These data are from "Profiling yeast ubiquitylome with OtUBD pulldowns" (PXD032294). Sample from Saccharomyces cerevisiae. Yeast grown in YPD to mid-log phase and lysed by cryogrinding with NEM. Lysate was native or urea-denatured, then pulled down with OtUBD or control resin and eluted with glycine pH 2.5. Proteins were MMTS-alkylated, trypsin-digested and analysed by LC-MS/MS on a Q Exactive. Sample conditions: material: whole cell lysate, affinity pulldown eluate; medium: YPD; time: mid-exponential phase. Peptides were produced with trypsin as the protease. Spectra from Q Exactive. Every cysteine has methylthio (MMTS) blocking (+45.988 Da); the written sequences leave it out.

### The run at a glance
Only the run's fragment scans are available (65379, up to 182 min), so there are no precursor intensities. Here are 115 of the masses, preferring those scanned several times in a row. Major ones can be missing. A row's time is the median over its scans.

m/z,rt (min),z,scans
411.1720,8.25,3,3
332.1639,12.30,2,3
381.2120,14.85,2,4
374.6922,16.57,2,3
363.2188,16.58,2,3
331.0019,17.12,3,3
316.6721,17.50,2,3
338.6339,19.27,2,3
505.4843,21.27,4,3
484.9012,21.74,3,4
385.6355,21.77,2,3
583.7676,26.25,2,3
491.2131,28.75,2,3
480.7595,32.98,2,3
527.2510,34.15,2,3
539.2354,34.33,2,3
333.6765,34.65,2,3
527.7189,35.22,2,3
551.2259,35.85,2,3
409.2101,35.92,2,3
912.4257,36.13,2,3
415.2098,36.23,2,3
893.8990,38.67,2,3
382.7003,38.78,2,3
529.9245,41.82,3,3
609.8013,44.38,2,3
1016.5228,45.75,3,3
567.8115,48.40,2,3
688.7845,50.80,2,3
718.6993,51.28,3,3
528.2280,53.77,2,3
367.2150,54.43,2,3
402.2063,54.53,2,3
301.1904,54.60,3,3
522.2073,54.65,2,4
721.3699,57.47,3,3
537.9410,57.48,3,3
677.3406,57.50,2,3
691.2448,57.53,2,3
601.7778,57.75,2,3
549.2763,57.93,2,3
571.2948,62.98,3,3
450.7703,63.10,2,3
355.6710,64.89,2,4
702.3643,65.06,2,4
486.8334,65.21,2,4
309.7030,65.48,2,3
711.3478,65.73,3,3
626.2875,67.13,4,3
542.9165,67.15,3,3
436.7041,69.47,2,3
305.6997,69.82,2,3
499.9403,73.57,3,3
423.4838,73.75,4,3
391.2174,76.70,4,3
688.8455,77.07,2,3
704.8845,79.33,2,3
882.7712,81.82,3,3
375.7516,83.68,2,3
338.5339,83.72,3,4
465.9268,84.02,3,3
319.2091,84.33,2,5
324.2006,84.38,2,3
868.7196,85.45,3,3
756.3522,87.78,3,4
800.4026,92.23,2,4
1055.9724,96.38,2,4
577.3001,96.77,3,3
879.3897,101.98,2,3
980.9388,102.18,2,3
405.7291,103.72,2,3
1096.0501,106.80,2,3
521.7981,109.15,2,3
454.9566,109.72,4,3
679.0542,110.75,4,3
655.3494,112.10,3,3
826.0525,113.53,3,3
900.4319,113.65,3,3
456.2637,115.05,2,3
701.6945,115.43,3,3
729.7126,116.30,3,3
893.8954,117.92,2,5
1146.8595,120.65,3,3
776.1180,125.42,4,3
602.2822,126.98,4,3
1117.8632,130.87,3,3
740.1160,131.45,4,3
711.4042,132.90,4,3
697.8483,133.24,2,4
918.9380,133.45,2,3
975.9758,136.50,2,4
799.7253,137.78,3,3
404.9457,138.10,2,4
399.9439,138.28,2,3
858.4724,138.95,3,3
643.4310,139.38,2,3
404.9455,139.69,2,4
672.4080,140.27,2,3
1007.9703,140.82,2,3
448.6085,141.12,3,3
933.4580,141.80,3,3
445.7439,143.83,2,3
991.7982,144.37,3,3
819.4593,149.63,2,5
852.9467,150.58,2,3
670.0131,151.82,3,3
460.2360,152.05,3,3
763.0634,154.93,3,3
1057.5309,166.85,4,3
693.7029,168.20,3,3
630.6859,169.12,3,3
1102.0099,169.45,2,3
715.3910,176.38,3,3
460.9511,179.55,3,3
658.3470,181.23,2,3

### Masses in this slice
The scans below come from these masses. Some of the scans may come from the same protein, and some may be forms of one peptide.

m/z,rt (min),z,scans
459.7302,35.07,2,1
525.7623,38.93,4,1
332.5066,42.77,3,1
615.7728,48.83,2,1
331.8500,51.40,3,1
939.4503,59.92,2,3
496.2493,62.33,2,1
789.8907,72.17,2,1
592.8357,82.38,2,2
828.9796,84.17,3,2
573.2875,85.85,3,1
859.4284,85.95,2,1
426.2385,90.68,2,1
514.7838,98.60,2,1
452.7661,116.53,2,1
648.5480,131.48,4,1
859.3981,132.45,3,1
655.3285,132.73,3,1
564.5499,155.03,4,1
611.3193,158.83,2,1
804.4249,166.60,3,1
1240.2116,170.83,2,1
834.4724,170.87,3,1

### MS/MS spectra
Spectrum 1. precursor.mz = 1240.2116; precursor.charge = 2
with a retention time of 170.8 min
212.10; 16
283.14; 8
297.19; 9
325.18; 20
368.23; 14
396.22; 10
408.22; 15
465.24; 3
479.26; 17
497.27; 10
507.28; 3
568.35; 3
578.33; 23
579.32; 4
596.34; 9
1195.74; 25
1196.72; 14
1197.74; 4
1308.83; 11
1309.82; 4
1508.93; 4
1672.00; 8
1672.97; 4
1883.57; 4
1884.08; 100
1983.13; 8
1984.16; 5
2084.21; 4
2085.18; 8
Proposed peptides:
  APNITVPDYSIIPTSVLVTLLPR 90%
From: Transcriptional activator of sulfur metabolism MET4 (MET4, P32389)
Explained peaks: y11 = 1195.74 | y12 = 1308.83 | y14 = 1508.93 | y15 = 1672.00 | y17 = 1884.08 | y18 = 1983.13 | y19 = 2084.21 | b3 = 283.14 | b4 = 396.22 | b5 = 497.27 | b6 = 596.34 | y3-NH3 = 368.23 | b5-H2O = 479.26 | b6-H2O = 578.33 | b6-NH3 = 579.32 | a6 = 568.35 | internal PN = 212.10 | internal PNI = 325.18

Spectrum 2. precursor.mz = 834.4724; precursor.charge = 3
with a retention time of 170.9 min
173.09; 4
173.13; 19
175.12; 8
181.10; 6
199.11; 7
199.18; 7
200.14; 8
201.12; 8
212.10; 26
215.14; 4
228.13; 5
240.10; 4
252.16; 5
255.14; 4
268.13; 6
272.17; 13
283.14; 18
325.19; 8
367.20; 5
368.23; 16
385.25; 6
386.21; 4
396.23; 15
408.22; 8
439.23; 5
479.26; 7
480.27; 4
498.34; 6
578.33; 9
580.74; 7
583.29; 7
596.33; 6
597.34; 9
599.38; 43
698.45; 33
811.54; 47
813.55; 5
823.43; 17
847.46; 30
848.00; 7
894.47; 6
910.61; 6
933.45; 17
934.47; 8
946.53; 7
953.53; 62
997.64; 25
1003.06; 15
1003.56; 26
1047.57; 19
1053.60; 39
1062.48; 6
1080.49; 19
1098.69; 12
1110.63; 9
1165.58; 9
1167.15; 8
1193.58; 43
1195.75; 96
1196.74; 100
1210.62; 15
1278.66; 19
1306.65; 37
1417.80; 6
Against scan 1, this peptide measures about 21.99 Da heavier. Shared peaks include that scan's b3, b4, b6 and y11.
Proposed peptides:
  APNITVPDYSIIPTSVLVTLLPR + a sodium ion in place of a proton (+21.982 Da) (site open) 90%
From: Transcriptional activator of sulfur metabolism MET4 (MET4, P32389)
Explained peaks: y1 = 175.12 | y2 = 272.17 | y3 = 385.25 | y4 = 498.34 | y5 = 599.38 | y6 = 698.45 | y7 = 811.54 | y8 = 910.61 | y9 = 997.64 | y10 = 1098.69 | y11 = 1195.75 | y17^2 = 953.53 | y18^2 = 1003.06 | y19^2 = 1053.60 | y21^2 = 1167.15 | b3 = 283.14 | b4 = 396.23 | b6 = 596.33 | b10 = 1080.49 | b11 = 1193.58 | b12 = 1306.65 | y3-NH3 = 368.23 | b5-H2O = 479.26 | b6-H2O = 578.33 | b10-H2O = 1062.48 | a3 = 255.14 | a11 = 1165.58 | a12 = 1278.66 | internal TV-CO = 173.13 | internal PT-H2O = 181.10 | internal PT = 199.11 | internal NI-CO = 200.14 | internal TV = 201.12 | internal PN = 212.10 | internal IT = 215.14 | internal NI = 228.13 | internal PNI = 325.19 | y18^2 isotope = 1003.56 | y11 isotope = 1196.74

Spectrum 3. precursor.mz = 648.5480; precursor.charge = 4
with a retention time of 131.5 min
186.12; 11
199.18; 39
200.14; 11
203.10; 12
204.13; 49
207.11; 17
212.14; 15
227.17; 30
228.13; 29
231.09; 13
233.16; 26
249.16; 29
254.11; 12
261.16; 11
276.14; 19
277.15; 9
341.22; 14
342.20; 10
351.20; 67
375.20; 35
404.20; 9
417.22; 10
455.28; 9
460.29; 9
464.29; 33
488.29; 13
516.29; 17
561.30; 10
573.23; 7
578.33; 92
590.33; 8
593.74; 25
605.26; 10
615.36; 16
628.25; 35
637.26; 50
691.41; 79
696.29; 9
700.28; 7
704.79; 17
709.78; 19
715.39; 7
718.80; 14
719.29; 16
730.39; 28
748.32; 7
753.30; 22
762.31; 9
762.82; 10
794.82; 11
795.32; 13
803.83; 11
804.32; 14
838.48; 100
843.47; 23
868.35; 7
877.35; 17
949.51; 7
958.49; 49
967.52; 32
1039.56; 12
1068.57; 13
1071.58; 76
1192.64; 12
Proposed peptides:
  M(ox)KQEQSHEGDSYSTEFINLFGK 99%
From: Transcriptional activator of sulfur metabolism MET4 (MET4, P32389)
Explained peaks: y2 = 204.13 | y3 = 351.20 | y4 = 464.29 | y5 = 578.33 | y6 = 691.41 | y7 = 838.48 | y8 = 967.52 | y9 = 1068.57 | b2 = 276.14 | b3 = 404.20 | b10^2 = 593.74 | b11^2 = 637.26 | b13^2 = 762.31 | b15^2 = 877.35 | y2-H2O = 186.12 | y5-NH3 = 561.30 | y8-H2O = 949.51 | b2-CH4SO = 212.14 | b11-H2O^2 = 628.25 | b12-H2O^2 = 709.78 | b13-H2O^2 = 753.30 | b14-H2O^2 = 803.83 | b14-NH3^2 = 804.32 | internal IN-CO = 200.14 | internal IN = 228.13 | internal FI-CO = 233.16 | internal FI = 261.16 | internal INL = 341.22 | internal FIN = 375.20 | internal FINL = 488.29 | b13^2 isotope = 762.82

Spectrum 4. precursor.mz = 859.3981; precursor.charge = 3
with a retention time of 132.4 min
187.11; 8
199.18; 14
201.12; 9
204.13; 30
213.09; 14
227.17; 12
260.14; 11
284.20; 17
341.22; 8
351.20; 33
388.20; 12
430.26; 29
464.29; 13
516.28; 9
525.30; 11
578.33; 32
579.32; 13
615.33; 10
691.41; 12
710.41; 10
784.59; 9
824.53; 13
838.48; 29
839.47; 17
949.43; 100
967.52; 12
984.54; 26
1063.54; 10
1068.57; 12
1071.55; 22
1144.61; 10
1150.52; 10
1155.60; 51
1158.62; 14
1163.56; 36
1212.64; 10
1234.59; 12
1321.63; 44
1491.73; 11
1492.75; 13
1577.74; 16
Proposed peptides:
  MKQEQSHEGDSYSTEFINLFGK via the M+1 peak 90%
From: Transcriptional activator of sulfur metabolism MET4 (MET4, P32389)
Explained peaks: y2 = 204.13 | y3 = 351.20 | y4 = 464.29 | y5 = 578.33 | y6 = 691.41 | y7 = 838.48 | y8 = 967.52 | y9 = 1068.57 | y10 = 1155.60 | y14 = 1577.74 | b2 = 260.14 | b3 = 388.20 | y2-NH3 = 187.11

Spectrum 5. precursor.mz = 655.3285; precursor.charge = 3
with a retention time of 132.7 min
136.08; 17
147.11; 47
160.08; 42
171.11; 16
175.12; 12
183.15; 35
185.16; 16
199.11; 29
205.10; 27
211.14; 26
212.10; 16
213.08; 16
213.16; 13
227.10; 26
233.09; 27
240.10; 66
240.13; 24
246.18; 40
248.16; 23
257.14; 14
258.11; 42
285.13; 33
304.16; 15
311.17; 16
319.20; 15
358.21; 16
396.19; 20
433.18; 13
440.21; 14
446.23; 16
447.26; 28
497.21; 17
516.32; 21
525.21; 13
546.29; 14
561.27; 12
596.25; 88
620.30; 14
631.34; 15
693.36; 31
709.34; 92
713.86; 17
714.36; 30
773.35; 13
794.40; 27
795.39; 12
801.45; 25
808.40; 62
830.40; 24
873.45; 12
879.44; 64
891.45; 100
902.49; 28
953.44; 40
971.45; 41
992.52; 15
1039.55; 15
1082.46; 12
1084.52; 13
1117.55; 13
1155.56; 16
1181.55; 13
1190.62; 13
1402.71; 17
Proposed peptides:
  MTAEKPDPTLAVICGAATK via the M+1 peak 99%
From: Acetyl-CoA carboxylase (ACC1, Q00955)
Explained peaks: y1 = 147.11 | y2 = 248.16 | y3 = 319.20 | y5 = 447.26 | y6 = 596.25 | y7 = 709.34 | y8 = 808.40 | y9 = 879.44 | y10 = 992.52 | y12 = 1190.62 | y14 = 1402.71 | b2 = 233.09 | b4 = 433.18 | b5 = 561.27 | b7 = 773.35 | b9 = 971.45 | b10 = 1084.52 | b11 = 1155.56 | y8-NH3^2 = 396.19 | b9-H2O = 953.44 | a2 = 205.10 | internal AV = 171.11 | internal VI-CO = 185.16 | internal PT = 199.11 | internal PD = 213.08 | internal VI = 213.16

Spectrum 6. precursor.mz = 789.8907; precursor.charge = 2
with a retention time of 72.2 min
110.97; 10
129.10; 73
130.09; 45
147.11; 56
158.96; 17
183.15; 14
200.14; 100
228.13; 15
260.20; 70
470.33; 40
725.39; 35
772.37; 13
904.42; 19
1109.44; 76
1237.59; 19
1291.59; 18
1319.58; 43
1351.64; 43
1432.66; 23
Proposed peptides:
  NINTNDSQEAPILK + a sodium ion in place of a proton (+21.982 Da) (site open) 40%
From: Transcriptional activator of sulfur metabolism MET4 (MET4, P32389), if the peptide is right
Explained peaks: y1 = 147.11 | y2 = 260.20 | y4 = 470.33 | y11 = 1237.59 | y12 = 1351.64 | b2 = 228.13 | b10 = 1109.44 | b12 = 1319.58 | b13 = 1432.66 | y1-H2O = 129.10 | y1-NH3 = 130.09 | a2 = 200.14 | a12 = 1291.59

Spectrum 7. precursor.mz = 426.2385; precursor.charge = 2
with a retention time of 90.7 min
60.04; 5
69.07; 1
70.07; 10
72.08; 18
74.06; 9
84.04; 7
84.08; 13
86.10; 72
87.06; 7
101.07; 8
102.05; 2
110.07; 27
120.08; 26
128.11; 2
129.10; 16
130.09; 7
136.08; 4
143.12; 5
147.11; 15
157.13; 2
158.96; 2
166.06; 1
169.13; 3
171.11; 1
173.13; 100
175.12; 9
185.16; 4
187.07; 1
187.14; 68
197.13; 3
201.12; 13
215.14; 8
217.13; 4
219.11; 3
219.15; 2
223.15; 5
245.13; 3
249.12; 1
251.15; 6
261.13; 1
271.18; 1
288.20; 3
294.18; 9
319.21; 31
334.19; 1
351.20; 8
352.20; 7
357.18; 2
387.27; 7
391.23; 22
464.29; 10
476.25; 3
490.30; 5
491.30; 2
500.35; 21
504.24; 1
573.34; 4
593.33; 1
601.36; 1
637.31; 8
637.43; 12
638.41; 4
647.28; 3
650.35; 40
Proposed peptides:
  TLM(ox)VPFK 90%
From: Uncharacterized isomerase YHI9 (YHI9, P38765)
Explained peaks: y1 = 147.11 | y2 = 294.18 | y3 = 391.23 | y4 = 490.30 | b2 = 215.14 | y1-H2O = 129.10 | y1-NH3 = 130.09 | y5-CH4SO = 573.34 | b2-H2O = 197.13 | a1 = 74.06 | a2 = 187.14 | imm(P) = 70.07 | imm(V) = 72.08 | imm(K-NH3) = 84.08 | imm(L/I) = 86.10 | imm(F) = 120.08
Further peaks fit a co-eluting peptide: SLGELGFK, charge 2, m/z 425.74; its peaks: b2 = 201.12 | y3 = 351.20 | y4 = 464.29 | y5 = 593.33 | y6 = 650.35

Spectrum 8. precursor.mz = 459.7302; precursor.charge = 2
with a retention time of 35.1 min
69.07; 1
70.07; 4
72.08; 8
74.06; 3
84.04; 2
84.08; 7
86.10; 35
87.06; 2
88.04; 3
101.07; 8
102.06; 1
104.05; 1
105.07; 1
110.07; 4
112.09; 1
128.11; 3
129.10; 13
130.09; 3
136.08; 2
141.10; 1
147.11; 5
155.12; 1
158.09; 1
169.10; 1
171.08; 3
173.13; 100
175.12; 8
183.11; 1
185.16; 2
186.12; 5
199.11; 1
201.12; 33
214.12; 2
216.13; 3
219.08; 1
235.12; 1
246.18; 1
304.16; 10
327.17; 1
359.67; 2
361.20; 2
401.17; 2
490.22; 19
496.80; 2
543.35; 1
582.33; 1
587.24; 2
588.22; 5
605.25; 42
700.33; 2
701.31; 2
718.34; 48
Proposed peptides:
  TVIN(deam)GEER 99%
From: Acetyl-CoA carboxylase (ACC1, Q00955)
Explained peaks: y1 = 175.12 | y2 = 304.16 | y4 = 490.22 | y5 = 605.25 | y6 = 718.34 | y6^2 = 359.67 | b2 = 201.12 | y1-NH3 = 158.09 | y5-H2O = 587.24 | y5-NH3 = 588.22 | y6-H2O = 700.33 | y6-NH3 = 701.31 | b2-H2O = 183.11 | a1 = 74.06 | a2 = 173.13 | imm(V) = 72.08 | imm(E-H2O) = 84.04 | imm(L/I) = 86.10 | imm(E) = 102.06 | imm(R-NH3) = 112.09

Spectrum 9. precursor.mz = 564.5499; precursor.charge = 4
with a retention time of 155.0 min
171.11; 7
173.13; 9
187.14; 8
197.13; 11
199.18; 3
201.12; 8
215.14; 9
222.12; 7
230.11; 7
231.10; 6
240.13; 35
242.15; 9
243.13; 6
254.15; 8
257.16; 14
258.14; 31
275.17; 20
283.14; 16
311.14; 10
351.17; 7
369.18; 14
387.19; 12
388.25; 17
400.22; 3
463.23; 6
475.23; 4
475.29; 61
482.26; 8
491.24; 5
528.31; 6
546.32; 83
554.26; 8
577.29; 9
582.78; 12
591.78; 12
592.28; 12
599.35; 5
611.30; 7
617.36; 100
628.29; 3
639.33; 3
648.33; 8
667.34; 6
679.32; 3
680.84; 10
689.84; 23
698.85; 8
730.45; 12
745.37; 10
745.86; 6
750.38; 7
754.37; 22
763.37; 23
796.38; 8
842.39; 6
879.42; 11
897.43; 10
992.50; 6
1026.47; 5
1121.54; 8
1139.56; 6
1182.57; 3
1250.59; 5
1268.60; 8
Proposed peptides:
  EKELESSIHELTEIAASLQK 99%
From: Transcriptional activator of sulfur metabolism MET4 (MET4, P32389)
Explained peaks: y2 = 275.17 | y3 = 388.25 | y4 = 475.29 | y5 = 546.32 | y6 = 617.36 | y7 = 730.45 | b2 = 258.14 | b3 = 387.19 | b10 = 1182.57 | b10^2 = 591.78 | b11^2 = 648.33 | b12^2 = 698.85 | b13^2 = 763.37 | y2-H2O = 257.16 | y5-H2O = 528.31 | y6-H2O = 599.35 | b2-H2O = 240.13 | b3-H2O = 369.18 | b4-H2O = 482.26 | b5-H2O = 611.30 | b10-H2O^2 = 582.78 | b12-H2O^2 = 689.84 | b13-H2O^2 = 754.37 | internal SI-CO = 173.13 | internal LT-CO = 187.14 | internal LT-H2O = 197.13 | internal SI = 201.12 | internal LT = 215.14 | internal AAS = 230.11 | internal TE = 231.10 | internal LQ = 242.15 | internal EL = 243.13 | internal ASLQ = 400.22 | b10^2 isotope = 592.28

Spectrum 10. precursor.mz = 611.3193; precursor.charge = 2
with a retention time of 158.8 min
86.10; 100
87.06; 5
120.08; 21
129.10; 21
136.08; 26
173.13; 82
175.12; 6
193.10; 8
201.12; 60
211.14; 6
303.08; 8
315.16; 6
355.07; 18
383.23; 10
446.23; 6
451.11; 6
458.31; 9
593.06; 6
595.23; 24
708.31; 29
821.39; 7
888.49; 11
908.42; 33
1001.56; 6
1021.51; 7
Proposed peptides:
  SILSILCNQGK 99%
From: F-box protein DAS1 (DAS1, P47005)
Explained peaks: y4 = 446.23 | y5 = 595.23 | y6 = 708.31 | y7 = 821.39 | y8 = 908.42 | y9 = 1021.51 | b2 = 201.12 | y1-H2O = 129.10 | y3-NH3 = 315.16 | b4-H2O = 383.23 | a2 = 173.13 | imm(L/I) = 86.10 | imm(N) = 87.06

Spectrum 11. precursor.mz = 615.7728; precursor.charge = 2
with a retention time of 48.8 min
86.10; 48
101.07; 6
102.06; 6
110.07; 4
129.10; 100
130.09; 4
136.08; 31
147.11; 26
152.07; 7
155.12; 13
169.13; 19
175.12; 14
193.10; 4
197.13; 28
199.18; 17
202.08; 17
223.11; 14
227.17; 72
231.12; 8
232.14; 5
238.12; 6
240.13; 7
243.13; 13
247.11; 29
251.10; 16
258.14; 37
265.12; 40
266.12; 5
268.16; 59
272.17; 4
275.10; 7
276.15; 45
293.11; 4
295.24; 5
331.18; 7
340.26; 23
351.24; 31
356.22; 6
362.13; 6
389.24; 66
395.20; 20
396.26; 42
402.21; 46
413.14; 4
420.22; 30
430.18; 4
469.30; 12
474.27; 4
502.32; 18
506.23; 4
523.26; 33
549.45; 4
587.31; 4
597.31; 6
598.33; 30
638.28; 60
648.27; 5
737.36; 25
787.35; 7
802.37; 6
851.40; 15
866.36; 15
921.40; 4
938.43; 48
Proposed peptides:
  EYSNVDQYGR 99%
From: Protein ECM3 (ECM3, Q99252)
Explained peaks: y1 = 175.12 | y2 = 232.14 | y3 = 395.20 | y4 = 523.26 | y5 = 638.28 | y6 = 737.36 | y7 = 851.40 | y8 = 938.43 | b2 = 293.11 | y4-NH3 = 506.23 | y8-NH3 = 921.40 | b2-H2O = 275.10 | b3-H2O = 362.13 | a1 = 102.06 | a2 = 265.12 | imm(Q) = 101.07 | imm(Y) = 136.08

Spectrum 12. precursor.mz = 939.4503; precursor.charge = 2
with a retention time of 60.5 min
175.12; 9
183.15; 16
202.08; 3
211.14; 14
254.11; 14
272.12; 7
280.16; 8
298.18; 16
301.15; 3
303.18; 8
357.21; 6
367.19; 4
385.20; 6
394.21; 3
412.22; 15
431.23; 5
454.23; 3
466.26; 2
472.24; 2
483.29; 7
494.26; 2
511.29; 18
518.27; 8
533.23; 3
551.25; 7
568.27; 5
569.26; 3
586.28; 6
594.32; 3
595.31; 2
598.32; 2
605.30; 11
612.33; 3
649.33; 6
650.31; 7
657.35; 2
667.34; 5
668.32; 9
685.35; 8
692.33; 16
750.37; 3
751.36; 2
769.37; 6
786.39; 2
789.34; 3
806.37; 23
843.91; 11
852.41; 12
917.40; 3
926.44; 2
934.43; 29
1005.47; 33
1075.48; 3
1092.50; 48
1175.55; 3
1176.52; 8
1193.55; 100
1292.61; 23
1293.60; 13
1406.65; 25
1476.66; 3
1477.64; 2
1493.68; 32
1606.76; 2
Proposed peptides:
  SSPLSNVTSAQNSSSQQR 99%
From: Transcriptional activator of sulfur metabolism MET4 (MET4, P32389)
Explained peaks: y1 = 175.12 | y2 = 303.18 | y3 = 431.23 | y4 = 518.27 | y5 = 605.30 | y6 = 692.33 | y7 = 806.37 | y8 = 934.43 | y9 = 1005.47 | y10 = 1092.50 | y11 = 1193.55 | y12 = 1292.61 | y13 = 1406.65 | y14 = 1493.68 | y15 = 1606.76 | y16^2 = 852.41 | b3 = 272.12 | b4 = 385.20 | b5 = 472.24 | b6 = 586.28 | b7 = 685.35 | b8 = 786.39 | y7-NH3 = 789.34 | y8-NH3 = 917.40 | y10-NH3 = 1075.48 | y11-H2O = 1175.55 | y11-NH3 = 1176.52 | y14-NH3 = 1476.66 | y16-NH3^2 = 843.91 | b3-H2O = 254.11 | b4-H2O = 367.19 | b5-H2O = 454.23 | b6-H2O = 568.27 | b6-NH3 = 569.26 | b7-H2O = 667.34 | b7-NH3 = 668.32 | b8-NH3 = 769.37 | b10-H2O = 926.44 | a4 = 357.21 | a7 = 657.35 | internal PL-CO = 183.15 | internal SN = 202.08 | internal PL = 211.14 | internal SPL-H2O = 280.16 | internal SPL = 298.18 | internal SNV = 301.15 | internal PLSN = 412.22 | internal PLSNV = 511.29 | internal PLSNVT = 612.33

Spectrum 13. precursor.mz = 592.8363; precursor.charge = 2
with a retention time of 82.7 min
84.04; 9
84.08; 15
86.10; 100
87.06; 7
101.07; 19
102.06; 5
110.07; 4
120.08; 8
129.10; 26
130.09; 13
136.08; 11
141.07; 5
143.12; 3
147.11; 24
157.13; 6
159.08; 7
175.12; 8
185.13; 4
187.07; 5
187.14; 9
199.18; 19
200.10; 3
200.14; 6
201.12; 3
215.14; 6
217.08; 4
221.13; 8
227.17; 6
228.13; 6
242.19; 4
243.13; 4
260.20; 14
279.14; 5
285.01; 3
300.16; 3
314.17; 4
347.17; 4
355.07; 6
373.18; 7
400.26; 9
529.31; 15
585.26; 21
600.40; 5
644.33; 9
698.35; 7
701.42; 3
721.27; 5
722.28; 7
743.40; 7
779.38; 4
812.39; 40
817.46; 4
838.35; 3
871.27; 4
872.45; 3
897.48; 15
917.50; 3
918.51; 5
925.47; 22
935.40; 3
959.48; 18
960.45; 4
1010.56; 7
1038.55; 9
Proposed peptides:
  RSEPDLNILK 98%
From: Acetyl-CoA carboxylase (ACC1, Q00955)
Explained peaks: y1 = 147.11 | y2 = 260.20 | y5 = 600.40 | b3 = 373.18 | b5 = 585.26 | b6 = 698.35 | b7 = 812.39 | b8 = 925.47 | b9 = 1038.55 | y1-H2O = 129.10 | y1-NH3 = 130.09 | y2-H2O = 242.19 | a8 = 897.48 | a9 = 1010.56 | internal IL-CO = 199.18 | internal LN-CO = 200.14 | internal SE = 217.08 | internal IL = 227.17 | internal LN = 228.13 | imm(E-H2O) = 84.04 | imm(K-NH3) = 84.08 | imm(L/I) = 86.10 | imm(N) = 87.06 | imm(E) = 102.06

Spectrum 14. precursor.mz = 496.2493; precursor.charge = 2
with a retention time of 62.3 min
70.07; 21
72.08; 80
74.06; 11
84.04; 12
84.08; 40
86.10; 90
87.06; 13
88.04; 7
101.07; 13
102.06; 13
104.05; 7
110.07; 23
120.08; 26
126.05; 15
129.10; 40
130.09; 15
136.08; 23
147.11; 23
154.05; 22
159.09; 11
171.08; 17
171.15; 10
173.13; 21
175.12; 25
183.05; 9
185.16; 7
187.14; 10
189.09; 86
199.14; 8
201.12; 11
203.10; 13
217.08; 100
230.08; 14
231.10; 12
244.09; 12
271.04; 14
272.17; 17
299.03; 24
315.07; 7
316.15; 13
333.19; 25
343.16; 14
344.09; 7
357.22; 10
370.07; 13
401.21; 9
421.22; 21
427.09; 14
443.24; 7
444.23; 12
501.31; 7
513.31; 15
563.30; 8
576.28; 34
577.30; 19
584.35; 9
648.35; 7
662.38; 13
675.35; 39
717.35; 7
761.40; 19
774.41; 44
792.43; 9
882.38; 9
Proposed peptides: unassigned

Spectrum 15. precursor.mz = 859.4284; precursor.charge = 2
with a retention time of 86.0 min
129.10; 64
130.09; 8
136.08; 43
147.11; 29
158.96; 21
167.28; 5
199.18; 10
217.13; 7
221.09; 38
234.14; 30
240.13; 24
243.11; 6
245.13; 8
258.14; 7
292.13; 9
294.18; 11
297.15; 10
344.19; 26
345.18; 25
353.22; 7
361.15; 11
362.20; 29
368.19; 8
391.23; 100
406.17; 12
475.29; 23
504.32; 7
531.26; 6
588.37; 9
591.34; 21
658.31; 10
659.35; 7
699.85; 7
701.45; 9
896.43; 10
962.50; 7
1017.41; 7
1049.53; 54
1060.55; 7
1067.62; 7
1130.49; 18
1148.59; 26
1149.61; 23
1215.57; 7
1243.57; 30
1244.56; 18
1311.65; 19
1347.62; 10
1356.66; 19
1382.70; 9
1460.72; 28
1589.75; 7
Proposed peptides:
  KELGDDDEDLLIQSK 99%
From: Transcriptional activator of sulfur metabolism MET4 (MET4, P32389)
Explained peaks: y1 = 147.11 | y2 = 234.14 | y3 = 362.20 | y4 = 475.29 | y5 = 588.37 | y6 = 701.45 | y9 = 1060.55 | y12 = 1347.62 | y13 = 1460.72 | y14 = 1589.75 | b2 = 258.14 | b6 = 658.31 | b9 = 1017.41 | b10 = 1130.49 | b11 = 1243.57 | b12 = 1356.66 | y1-H2O = 129.10 | y1-NH3 = 130.09 | y3-H2O = 344.19 | y3-NH3 = 345.18 | b2-H2O = 240.13 | b3-H2O = 353.22 | a11 = 1215.57

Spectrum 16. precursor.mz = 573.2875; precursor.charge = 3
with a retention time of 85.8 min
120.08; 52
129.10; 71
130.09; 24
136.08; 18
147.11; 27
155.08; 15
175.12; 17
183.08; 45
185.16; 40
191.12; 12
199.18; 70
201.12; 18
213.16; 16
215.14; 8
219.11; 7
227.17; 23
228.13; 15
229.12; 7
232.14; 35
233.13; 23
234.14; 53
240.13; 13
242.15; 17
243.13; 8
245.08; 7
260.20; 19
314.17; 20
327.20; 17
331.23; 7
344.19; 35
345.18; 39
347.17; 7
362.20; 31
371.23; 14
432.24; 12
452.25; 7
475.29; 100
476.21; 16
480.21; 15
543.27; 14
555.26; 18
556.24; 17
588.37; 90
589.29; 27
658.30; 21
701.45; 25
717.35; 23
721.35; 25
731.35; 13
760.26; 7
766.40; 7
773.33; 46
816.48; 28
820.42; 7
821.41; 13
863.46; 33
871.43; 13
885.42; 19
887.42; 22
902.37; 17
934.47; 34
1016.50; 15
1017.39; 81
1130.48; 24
The same neutral mass as scan 15, at another charge and at about the same time. Recurring here: that scan's b6, b10, y1, y2, y3, y4, y5 and y6.
Proposed peptides:
  KELGDDDEDLLIQSK 99%
From: Transcriptional activator of sulfur metabolism MET4 (MET4, P32389)
Explained peaks: y1 = 147.11 | y2 = 234.14 | y3 = 362.20 | y4 = 475.29 | y5 = 588.37 | y6 = 701.45 | y7 = 816.48 | b3 = 371.23 | b5 = 543.27 | b6 = 658.30 | b7 = 773.33 | b8 = 902.37 | b9 = 1017.39 | b10 = 1130.48 | y1-H2O = 129.10 | y1-NH3 = 130.09 | y3-H2O = 344.19 | y3-NH3 = 345.18 | b2-H2O = 240.13 | internal LL-CO = 199.18 | internal DL-CO = 201.12 | internal EL-CO = 215.14 | internal LL = 227.17 | internal DL = 229.12 | internal IQ = 242.15 | internal EL = 243.13 | internal DE = 245.08

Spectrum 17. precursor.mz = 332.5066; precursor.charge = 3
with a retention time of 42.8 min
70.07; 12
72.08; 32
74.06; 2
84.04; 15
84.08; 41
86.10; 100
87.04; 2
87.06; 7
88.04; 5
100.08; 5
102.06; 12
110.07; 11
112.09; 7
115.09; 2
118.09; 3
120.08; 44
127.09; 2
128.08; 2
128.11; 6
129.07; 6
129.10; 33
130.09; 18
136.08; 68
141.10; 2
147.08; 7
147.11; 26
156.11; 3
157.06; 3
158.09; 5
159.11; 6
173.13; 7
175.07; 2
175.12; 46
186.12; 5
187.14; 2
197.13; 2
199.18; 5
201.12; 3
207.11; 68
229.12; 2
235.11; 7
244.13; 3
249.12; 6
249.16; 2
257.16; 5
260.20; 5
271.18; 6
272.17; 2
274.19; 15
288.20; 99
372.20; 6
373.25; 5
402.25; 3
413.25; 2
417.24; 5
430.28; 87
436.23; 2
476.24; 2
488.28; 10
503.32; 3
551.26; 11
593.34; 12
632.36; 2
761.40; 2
Proposed peptides:
  SFEEDKIK 99%
From: Protein MLP1 (MLP1, Q02455)
Explained peaks: y1 = 147.11 | y1^2 = 74.06 | y2 = 260.20 | y4 = 503.32 | y5 = 632.36 | y6 = 761.40 | b2 = 235.11 | y1-H2O = 129.10 | y1-NH3 = 130.09 | y6-H2O^2 = 372.20 | a2 = 207.11 | imm(E-H2O) = 84.04 | imm(K-NH3) = 84.08 | imm(L/I) = 86.10 | imm(D) = 88.04 | imm(E) = 102.06 | imm(F) = 120.08

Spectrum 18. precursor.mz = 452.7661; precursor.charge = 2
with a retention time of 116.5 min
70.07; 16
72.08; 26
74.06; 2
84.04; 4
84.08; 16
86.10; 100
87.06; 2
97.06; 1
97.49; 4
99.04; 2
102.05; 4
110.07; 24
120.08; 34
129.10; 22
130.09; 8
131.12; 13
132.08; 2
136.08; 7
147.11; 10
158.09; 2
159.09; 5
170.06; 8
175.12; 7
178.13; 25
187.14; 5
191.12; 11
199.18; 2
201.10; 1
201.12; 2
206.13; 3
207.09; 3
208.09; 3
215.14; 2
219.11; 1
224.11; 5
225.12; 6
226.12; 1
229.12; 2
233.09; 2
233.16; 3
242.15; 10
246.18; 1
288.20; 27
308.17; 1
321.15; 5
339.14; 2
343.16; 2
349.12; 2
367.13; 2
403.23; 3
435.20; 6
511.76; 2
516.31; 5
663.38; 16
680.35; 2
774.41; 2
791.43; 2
Proposed peptides:
  LQFIDLR 99%
From: F-box protein DAS1 (DAS1, P47005)
Explained peaks: y1 = 175.12 | y2 = 288.20 | y3 = 403.23 | y4 = 516.31 | y5 = 663.38 | b2 = 242.15 | y1-NH3 = 158.09 | y6-NH3 = 774.41 | b2-NH3 = 225.12 | internal ID-CO = 201.12 | internal ID = 229.12 | imm(Q-NH3) = 84.04 | imm(L/I) = 86.10 | imm(F) = 120.08

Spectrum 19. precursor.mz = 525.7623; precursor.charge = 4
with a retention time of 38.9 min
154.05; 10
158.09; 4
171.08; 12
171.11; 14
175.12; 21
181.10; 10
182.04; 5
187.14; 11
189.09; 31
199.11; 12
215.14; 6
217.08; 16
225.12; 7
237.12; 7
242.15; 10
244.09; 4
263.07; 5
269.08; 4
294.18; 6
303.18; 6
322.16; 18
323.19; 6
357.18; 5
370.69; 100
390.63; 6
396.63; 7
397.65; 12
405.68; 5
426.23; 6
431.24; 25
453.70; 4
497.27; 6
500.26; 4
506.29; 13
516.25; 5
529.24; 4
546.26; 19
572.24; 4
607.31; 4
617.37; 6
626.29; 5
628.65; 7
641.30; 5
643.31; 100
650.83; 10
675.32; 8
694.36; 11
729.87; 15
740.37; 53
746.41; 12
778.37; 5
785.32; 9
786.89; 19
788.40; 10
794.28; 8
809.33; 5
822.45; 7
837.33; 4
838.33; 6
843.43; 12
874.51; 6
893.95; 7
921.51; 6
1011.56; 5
Proposed peptides:
  SEPTLNASSSDHKENSLKR 99%
From: Transcriptional activator of sulfur metabolism MET4 (MET4, P32389)
Explained peaks: y1 = 175.12 | y5 = 617.37 | y6 = 746.41 | y7 = 874.51 | y8 = 1011.56 | y8^2 = 506.29 | y10^2 = 607.31 | y11^2 = 650.83 | y13^2 = 729.87 | y14^2 = 786.89 | y15^2 = 843.43 | y16^2 = 893.95 | y17^3 = 628.65 | b2 = 217.08 | y1-NH3 = 158.09 | y14-NH3^2 = 778.37 | a2 = 189.09 | internal PTLN = 426.23 | internal PTLNA = 497.27

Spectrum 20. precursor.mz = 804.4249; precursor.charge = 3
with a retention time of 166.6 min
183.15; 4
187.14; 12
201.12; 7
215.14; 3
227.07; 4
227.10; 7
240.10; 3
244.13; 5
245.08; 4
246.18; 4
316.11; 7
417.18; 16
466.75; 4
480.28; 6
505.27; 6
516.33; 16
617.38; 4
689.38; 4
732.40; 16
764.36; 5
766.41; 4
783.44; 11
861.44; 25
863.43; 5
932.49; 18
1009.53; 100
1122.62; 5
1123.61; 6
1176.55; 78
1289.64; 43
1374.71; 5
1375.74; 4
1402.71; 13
Proposed peptides:
  RVFITDEAEDLIPEW(kyn)LSFVK 90%
From: ATP-dependent molecular chaperone HSC82 (HSC82, P15108) (or a close relative)
Explained peaks: y2 = 246.18 | y4 = 480.28 | y6 = 783.44 | y8 = 1009.53 | y8^2 = 505.27 | y9 = 1122.62 | b4 = 516.33 | b5 = 617.38 | b6 = 732.40 | b7 = 861.44 | b8 = 932.49 | b8^2 = 466.75 | b10 = 1176.55 | b11 = 1289.64 | b12 = 1402.71 | y6-NH3 = 766.41 | a12 = 1374.71 | internal IT-CO = 187.14 | internal LS = 201.12 | internal IT = 215.14 | internal DE-H2O = 227.07 | internal PE = 227.10 | internal DE = 245.08 | internal DEA = 316.11 | internal PEW(kyn) = 417.18 | internal PEW(kyn)LSF = 764.36

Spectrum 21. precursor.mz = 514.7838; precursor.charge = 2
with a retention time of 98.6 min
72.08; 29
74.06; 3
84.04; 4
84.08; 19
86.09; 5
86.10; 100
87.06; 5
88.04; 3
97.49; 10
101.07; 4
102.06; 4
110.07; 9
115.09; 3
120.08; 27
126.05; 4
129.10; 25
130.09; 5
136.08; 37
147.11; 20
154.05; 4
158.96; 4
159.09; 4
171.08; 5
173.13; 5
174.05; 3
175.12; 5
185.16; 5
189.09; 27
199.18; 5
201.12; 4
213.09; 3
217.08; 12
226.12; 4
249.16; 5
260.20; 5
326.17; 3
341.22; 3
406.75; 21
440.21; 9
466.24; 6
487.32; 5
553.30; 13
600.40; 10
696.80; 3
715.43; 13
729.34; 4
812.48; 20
Compared with scan 13, the neutral mass is about 156.11 Da lighter. Shared peaks include that scan's y1, y2 and y5. Moved by the same mass: that scan's b3 to 217.08 (b2 here).
Proposed peptides:
  SEPDLNILK 99%
From: Acetyl-CoA carboxylase (ACC1, Q00955)
Explained peaks: y1 = 147.11 | y2 = 260.20 | y4 = 487.32 | y5 = 600.40 | y6 = 715.43 | y7 = 812.48 | y7^2 = 406.75 | b2 = 217.08 | y1-H2O = 129.10 | y1-NH3 = 130.09 | a2 = 189.09 | internal PD = 213.09 | internal PDL = 326.17 | internal PDLN = 440.21 | internal PDLNI = 553.30 | imm(E-H2O) = 84.04 | imm(K-NH3) = 84.08 | imm(L/I) = 86.10 | imm(N) = 87.06 | imm(D) = 88.04 | imm(E) = 102.06

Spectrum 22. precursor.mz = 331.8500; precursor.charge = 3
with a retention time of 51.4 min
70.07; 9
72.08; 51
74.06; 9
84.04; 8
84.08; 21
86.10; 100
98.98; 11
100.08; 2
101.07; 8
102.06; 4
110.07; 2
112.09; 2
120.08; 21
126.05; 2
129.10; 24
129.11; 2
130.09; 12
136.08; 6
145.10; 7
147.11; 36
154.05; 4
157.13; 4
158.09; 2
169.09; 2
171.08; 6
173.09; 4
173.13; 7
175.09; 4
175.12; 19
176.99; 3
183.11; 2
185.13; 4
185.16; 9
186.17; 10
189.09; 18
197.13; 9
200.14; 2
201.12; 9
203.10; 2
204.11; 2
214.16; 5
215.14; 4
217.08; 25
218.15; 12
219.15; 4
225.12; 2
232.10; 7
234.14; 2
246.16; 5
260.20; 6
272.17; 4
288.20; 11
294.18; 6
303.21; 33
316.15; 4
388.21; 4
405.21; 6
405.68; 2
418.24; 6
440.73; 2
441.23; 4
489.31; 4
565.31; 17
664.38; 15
Proposed peptides:
  LSEVFDKR 99%
From: F-box protein DAS1 (DAS1, P47005)
Explained peaks: y1 = 175.12 | y2 = 303.21 | y3 = 418.24 | y4 = 565.31 | y5 = 664.38 | y7^2 = 440.73 | b2 = 201.12 | y1-NH3 = 158.09 | y6-H2O^2 = 388.21 | b2-H2O = 183.11 | a2 = 173.13 | internal SE-CO = 189.09 | internal SE = 217.08 | internal SEV = 316.15 | imm(V) = 72.08 | imm(E-H2O) = 84.04 | imm(K-NH3) = 84.08 | imm(L/I) = 86.10 | imm(E) = 102.06 | imm(R-NH3) = 112.09 | imm(F) = 120.08

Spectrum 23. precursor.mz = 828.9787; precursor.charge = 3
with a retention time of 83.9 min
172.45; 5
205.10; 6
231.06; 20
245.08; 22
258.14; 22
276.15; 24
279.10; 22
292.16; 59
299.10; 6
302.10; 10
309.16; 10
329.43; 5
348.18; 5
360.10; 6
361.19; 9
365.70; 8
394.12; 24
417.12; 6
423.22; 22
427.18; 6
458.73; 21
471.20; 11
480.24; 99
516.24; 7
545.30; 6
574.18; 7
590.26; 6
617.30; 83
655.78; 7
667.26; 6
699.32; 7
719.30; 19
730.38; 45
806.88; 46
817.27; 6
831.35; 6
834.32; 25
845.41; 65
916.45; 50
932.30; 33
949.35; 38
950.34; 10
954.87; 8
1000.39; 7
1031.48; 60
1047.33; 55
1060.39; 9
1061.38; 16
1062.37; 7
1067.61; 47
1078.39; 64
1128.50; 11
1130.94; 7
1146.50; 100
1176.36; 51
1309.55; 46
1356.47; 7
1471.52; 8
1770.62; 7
Proposed peptides:
  KYS(ph)DNEDDEYDDADLHGFEK 95%
From: Transcriptional activator of sulfur metabolism MET4 (MET4, P32389)
Explained peaks: y2 = 276.15 | y3 = 423.22 | y4 = 480.24 | y5 = 617.30 | y5^2 = 309.16 | y6 = 730.38 | y6^2 = 365.70 | y7 = 845.41 | y8 = 916.45 | y8^2 = 458.73 | y9 = 1031.48 | y9^2 = 516.24 | y10 = 1146.50 | y11 = 1309.55 | b2 = 292.16 | b4 = 574.18 | b6 = 817.27 | b7 = 932.30 | b8 = 1047.33 | b9 = 1176.36 | y2-H2O = 258.14 | y10-H2O = 1128.50 | b3-H3PO4 = 361.19 | b5-H3PO4 = 590.26 | b6-H3PO4 = 719.30 | b7-H3PO4 = 834.32 | b8-H3PO4 = 949.35 | b9-H3PO4 = 1078.39 | b11-H3PO4 = 1356.47 | b12-H3PO4 = 1471.52 | internal GF = 205.10 | internal DD = 231.06 | internal ED = 245.08 | internal YD = 279.10 | internal DDA = 302.10 | internal YDD = 394.12 | internal DDAD = 417.12 | internal HGFE = 471.20

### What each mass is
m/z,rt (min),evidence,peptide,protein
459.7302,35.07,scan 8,TVIN(deam)GEER,ACC1
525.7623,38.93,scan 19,SEPTLNASSSDHKENSLKR,MET4
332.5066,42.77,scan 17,SFEEDKIK,MLP1
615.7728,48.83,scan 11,EYSNVDQYGR,ECM3
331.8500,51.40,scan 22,LSEVFDKR,DAS1
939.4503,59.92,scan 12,SSPLSNVTSAQNSSSQQR,MET4
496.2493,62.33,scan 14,unlabelled,-
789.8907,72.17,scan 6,"NINTNDSQEAPILK plus a sodium ion in place of a proton (+21.982 Da), site not determined (only a guess)","MET4, if the peptide is right"
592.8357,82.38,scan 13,RSEPDLNILK,ACC1
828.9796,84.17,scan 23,KYS(ph)DNEDDEYDDADLHGFEK,MET4
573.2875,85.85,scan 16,KELGDDDEDLLIQSK,MET4
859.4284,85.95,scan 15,KELGDDDEDLLIQSK,MET4
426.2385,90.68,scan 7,TLM(ox)VPFK,YHI9
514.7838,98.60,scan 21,SEPDLNILK,ACC1
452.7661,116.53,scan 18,LQFIDLR,DAS1
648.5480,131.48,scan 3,M(ox)KQEQSHEGDSYSTEFINLFGK,MET4
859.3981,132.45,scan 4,MKQEQSHEGDSYSTEFINLFGK via the M+1 peak,MET4
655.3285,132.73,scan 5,MTAEKPDPTLAVICGAATK via the M+1 peak,ACC1
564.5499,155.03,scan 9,EKELESSIHELTEIAASLQK,MET4
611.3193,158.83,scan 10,SILSILCNQGK,DAS1
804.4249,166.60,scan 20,RVFITDEAEDLIPEW(kyn)LSFVK,HSC82 (or a close relative)
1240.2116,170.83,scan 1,APNITVPDYSIIPTSVLVTLLPR,MET4
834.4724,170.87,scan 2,"APNITVPDYSIIPTSVLVTLLPR, carrying a sodium ion in place of a proton (+21.982 Da) at an undetermined site",MET4

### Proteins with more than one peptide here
- Scans 1, 2, 3, 4, 9, 12, 15, 16, 19 and 23: 7 peptides of Transcriptional activator of sulfur metabolism MET4 (MET4, P32389). These scans cover residues 1-22, 306-323, 342-364, 528-546, 562-581, 587-601 and 611-630 of its 672 residues. Scan 6 may belong here too.
- Scans 5, 8, 13 and 21: 4 peptides of Acetyl-CoA carboxylase (ACC1, Q00955). These scans cover residues 570-588, 1064-1073 and 1680-1687 of its 2233 residues.
- Scans 10, 18 and 22: 3 peptides of F-box protein DAS1 (DAS1, P47005). These scans cover residues 165-175, 293-300 and 387-393 of its 663 residues.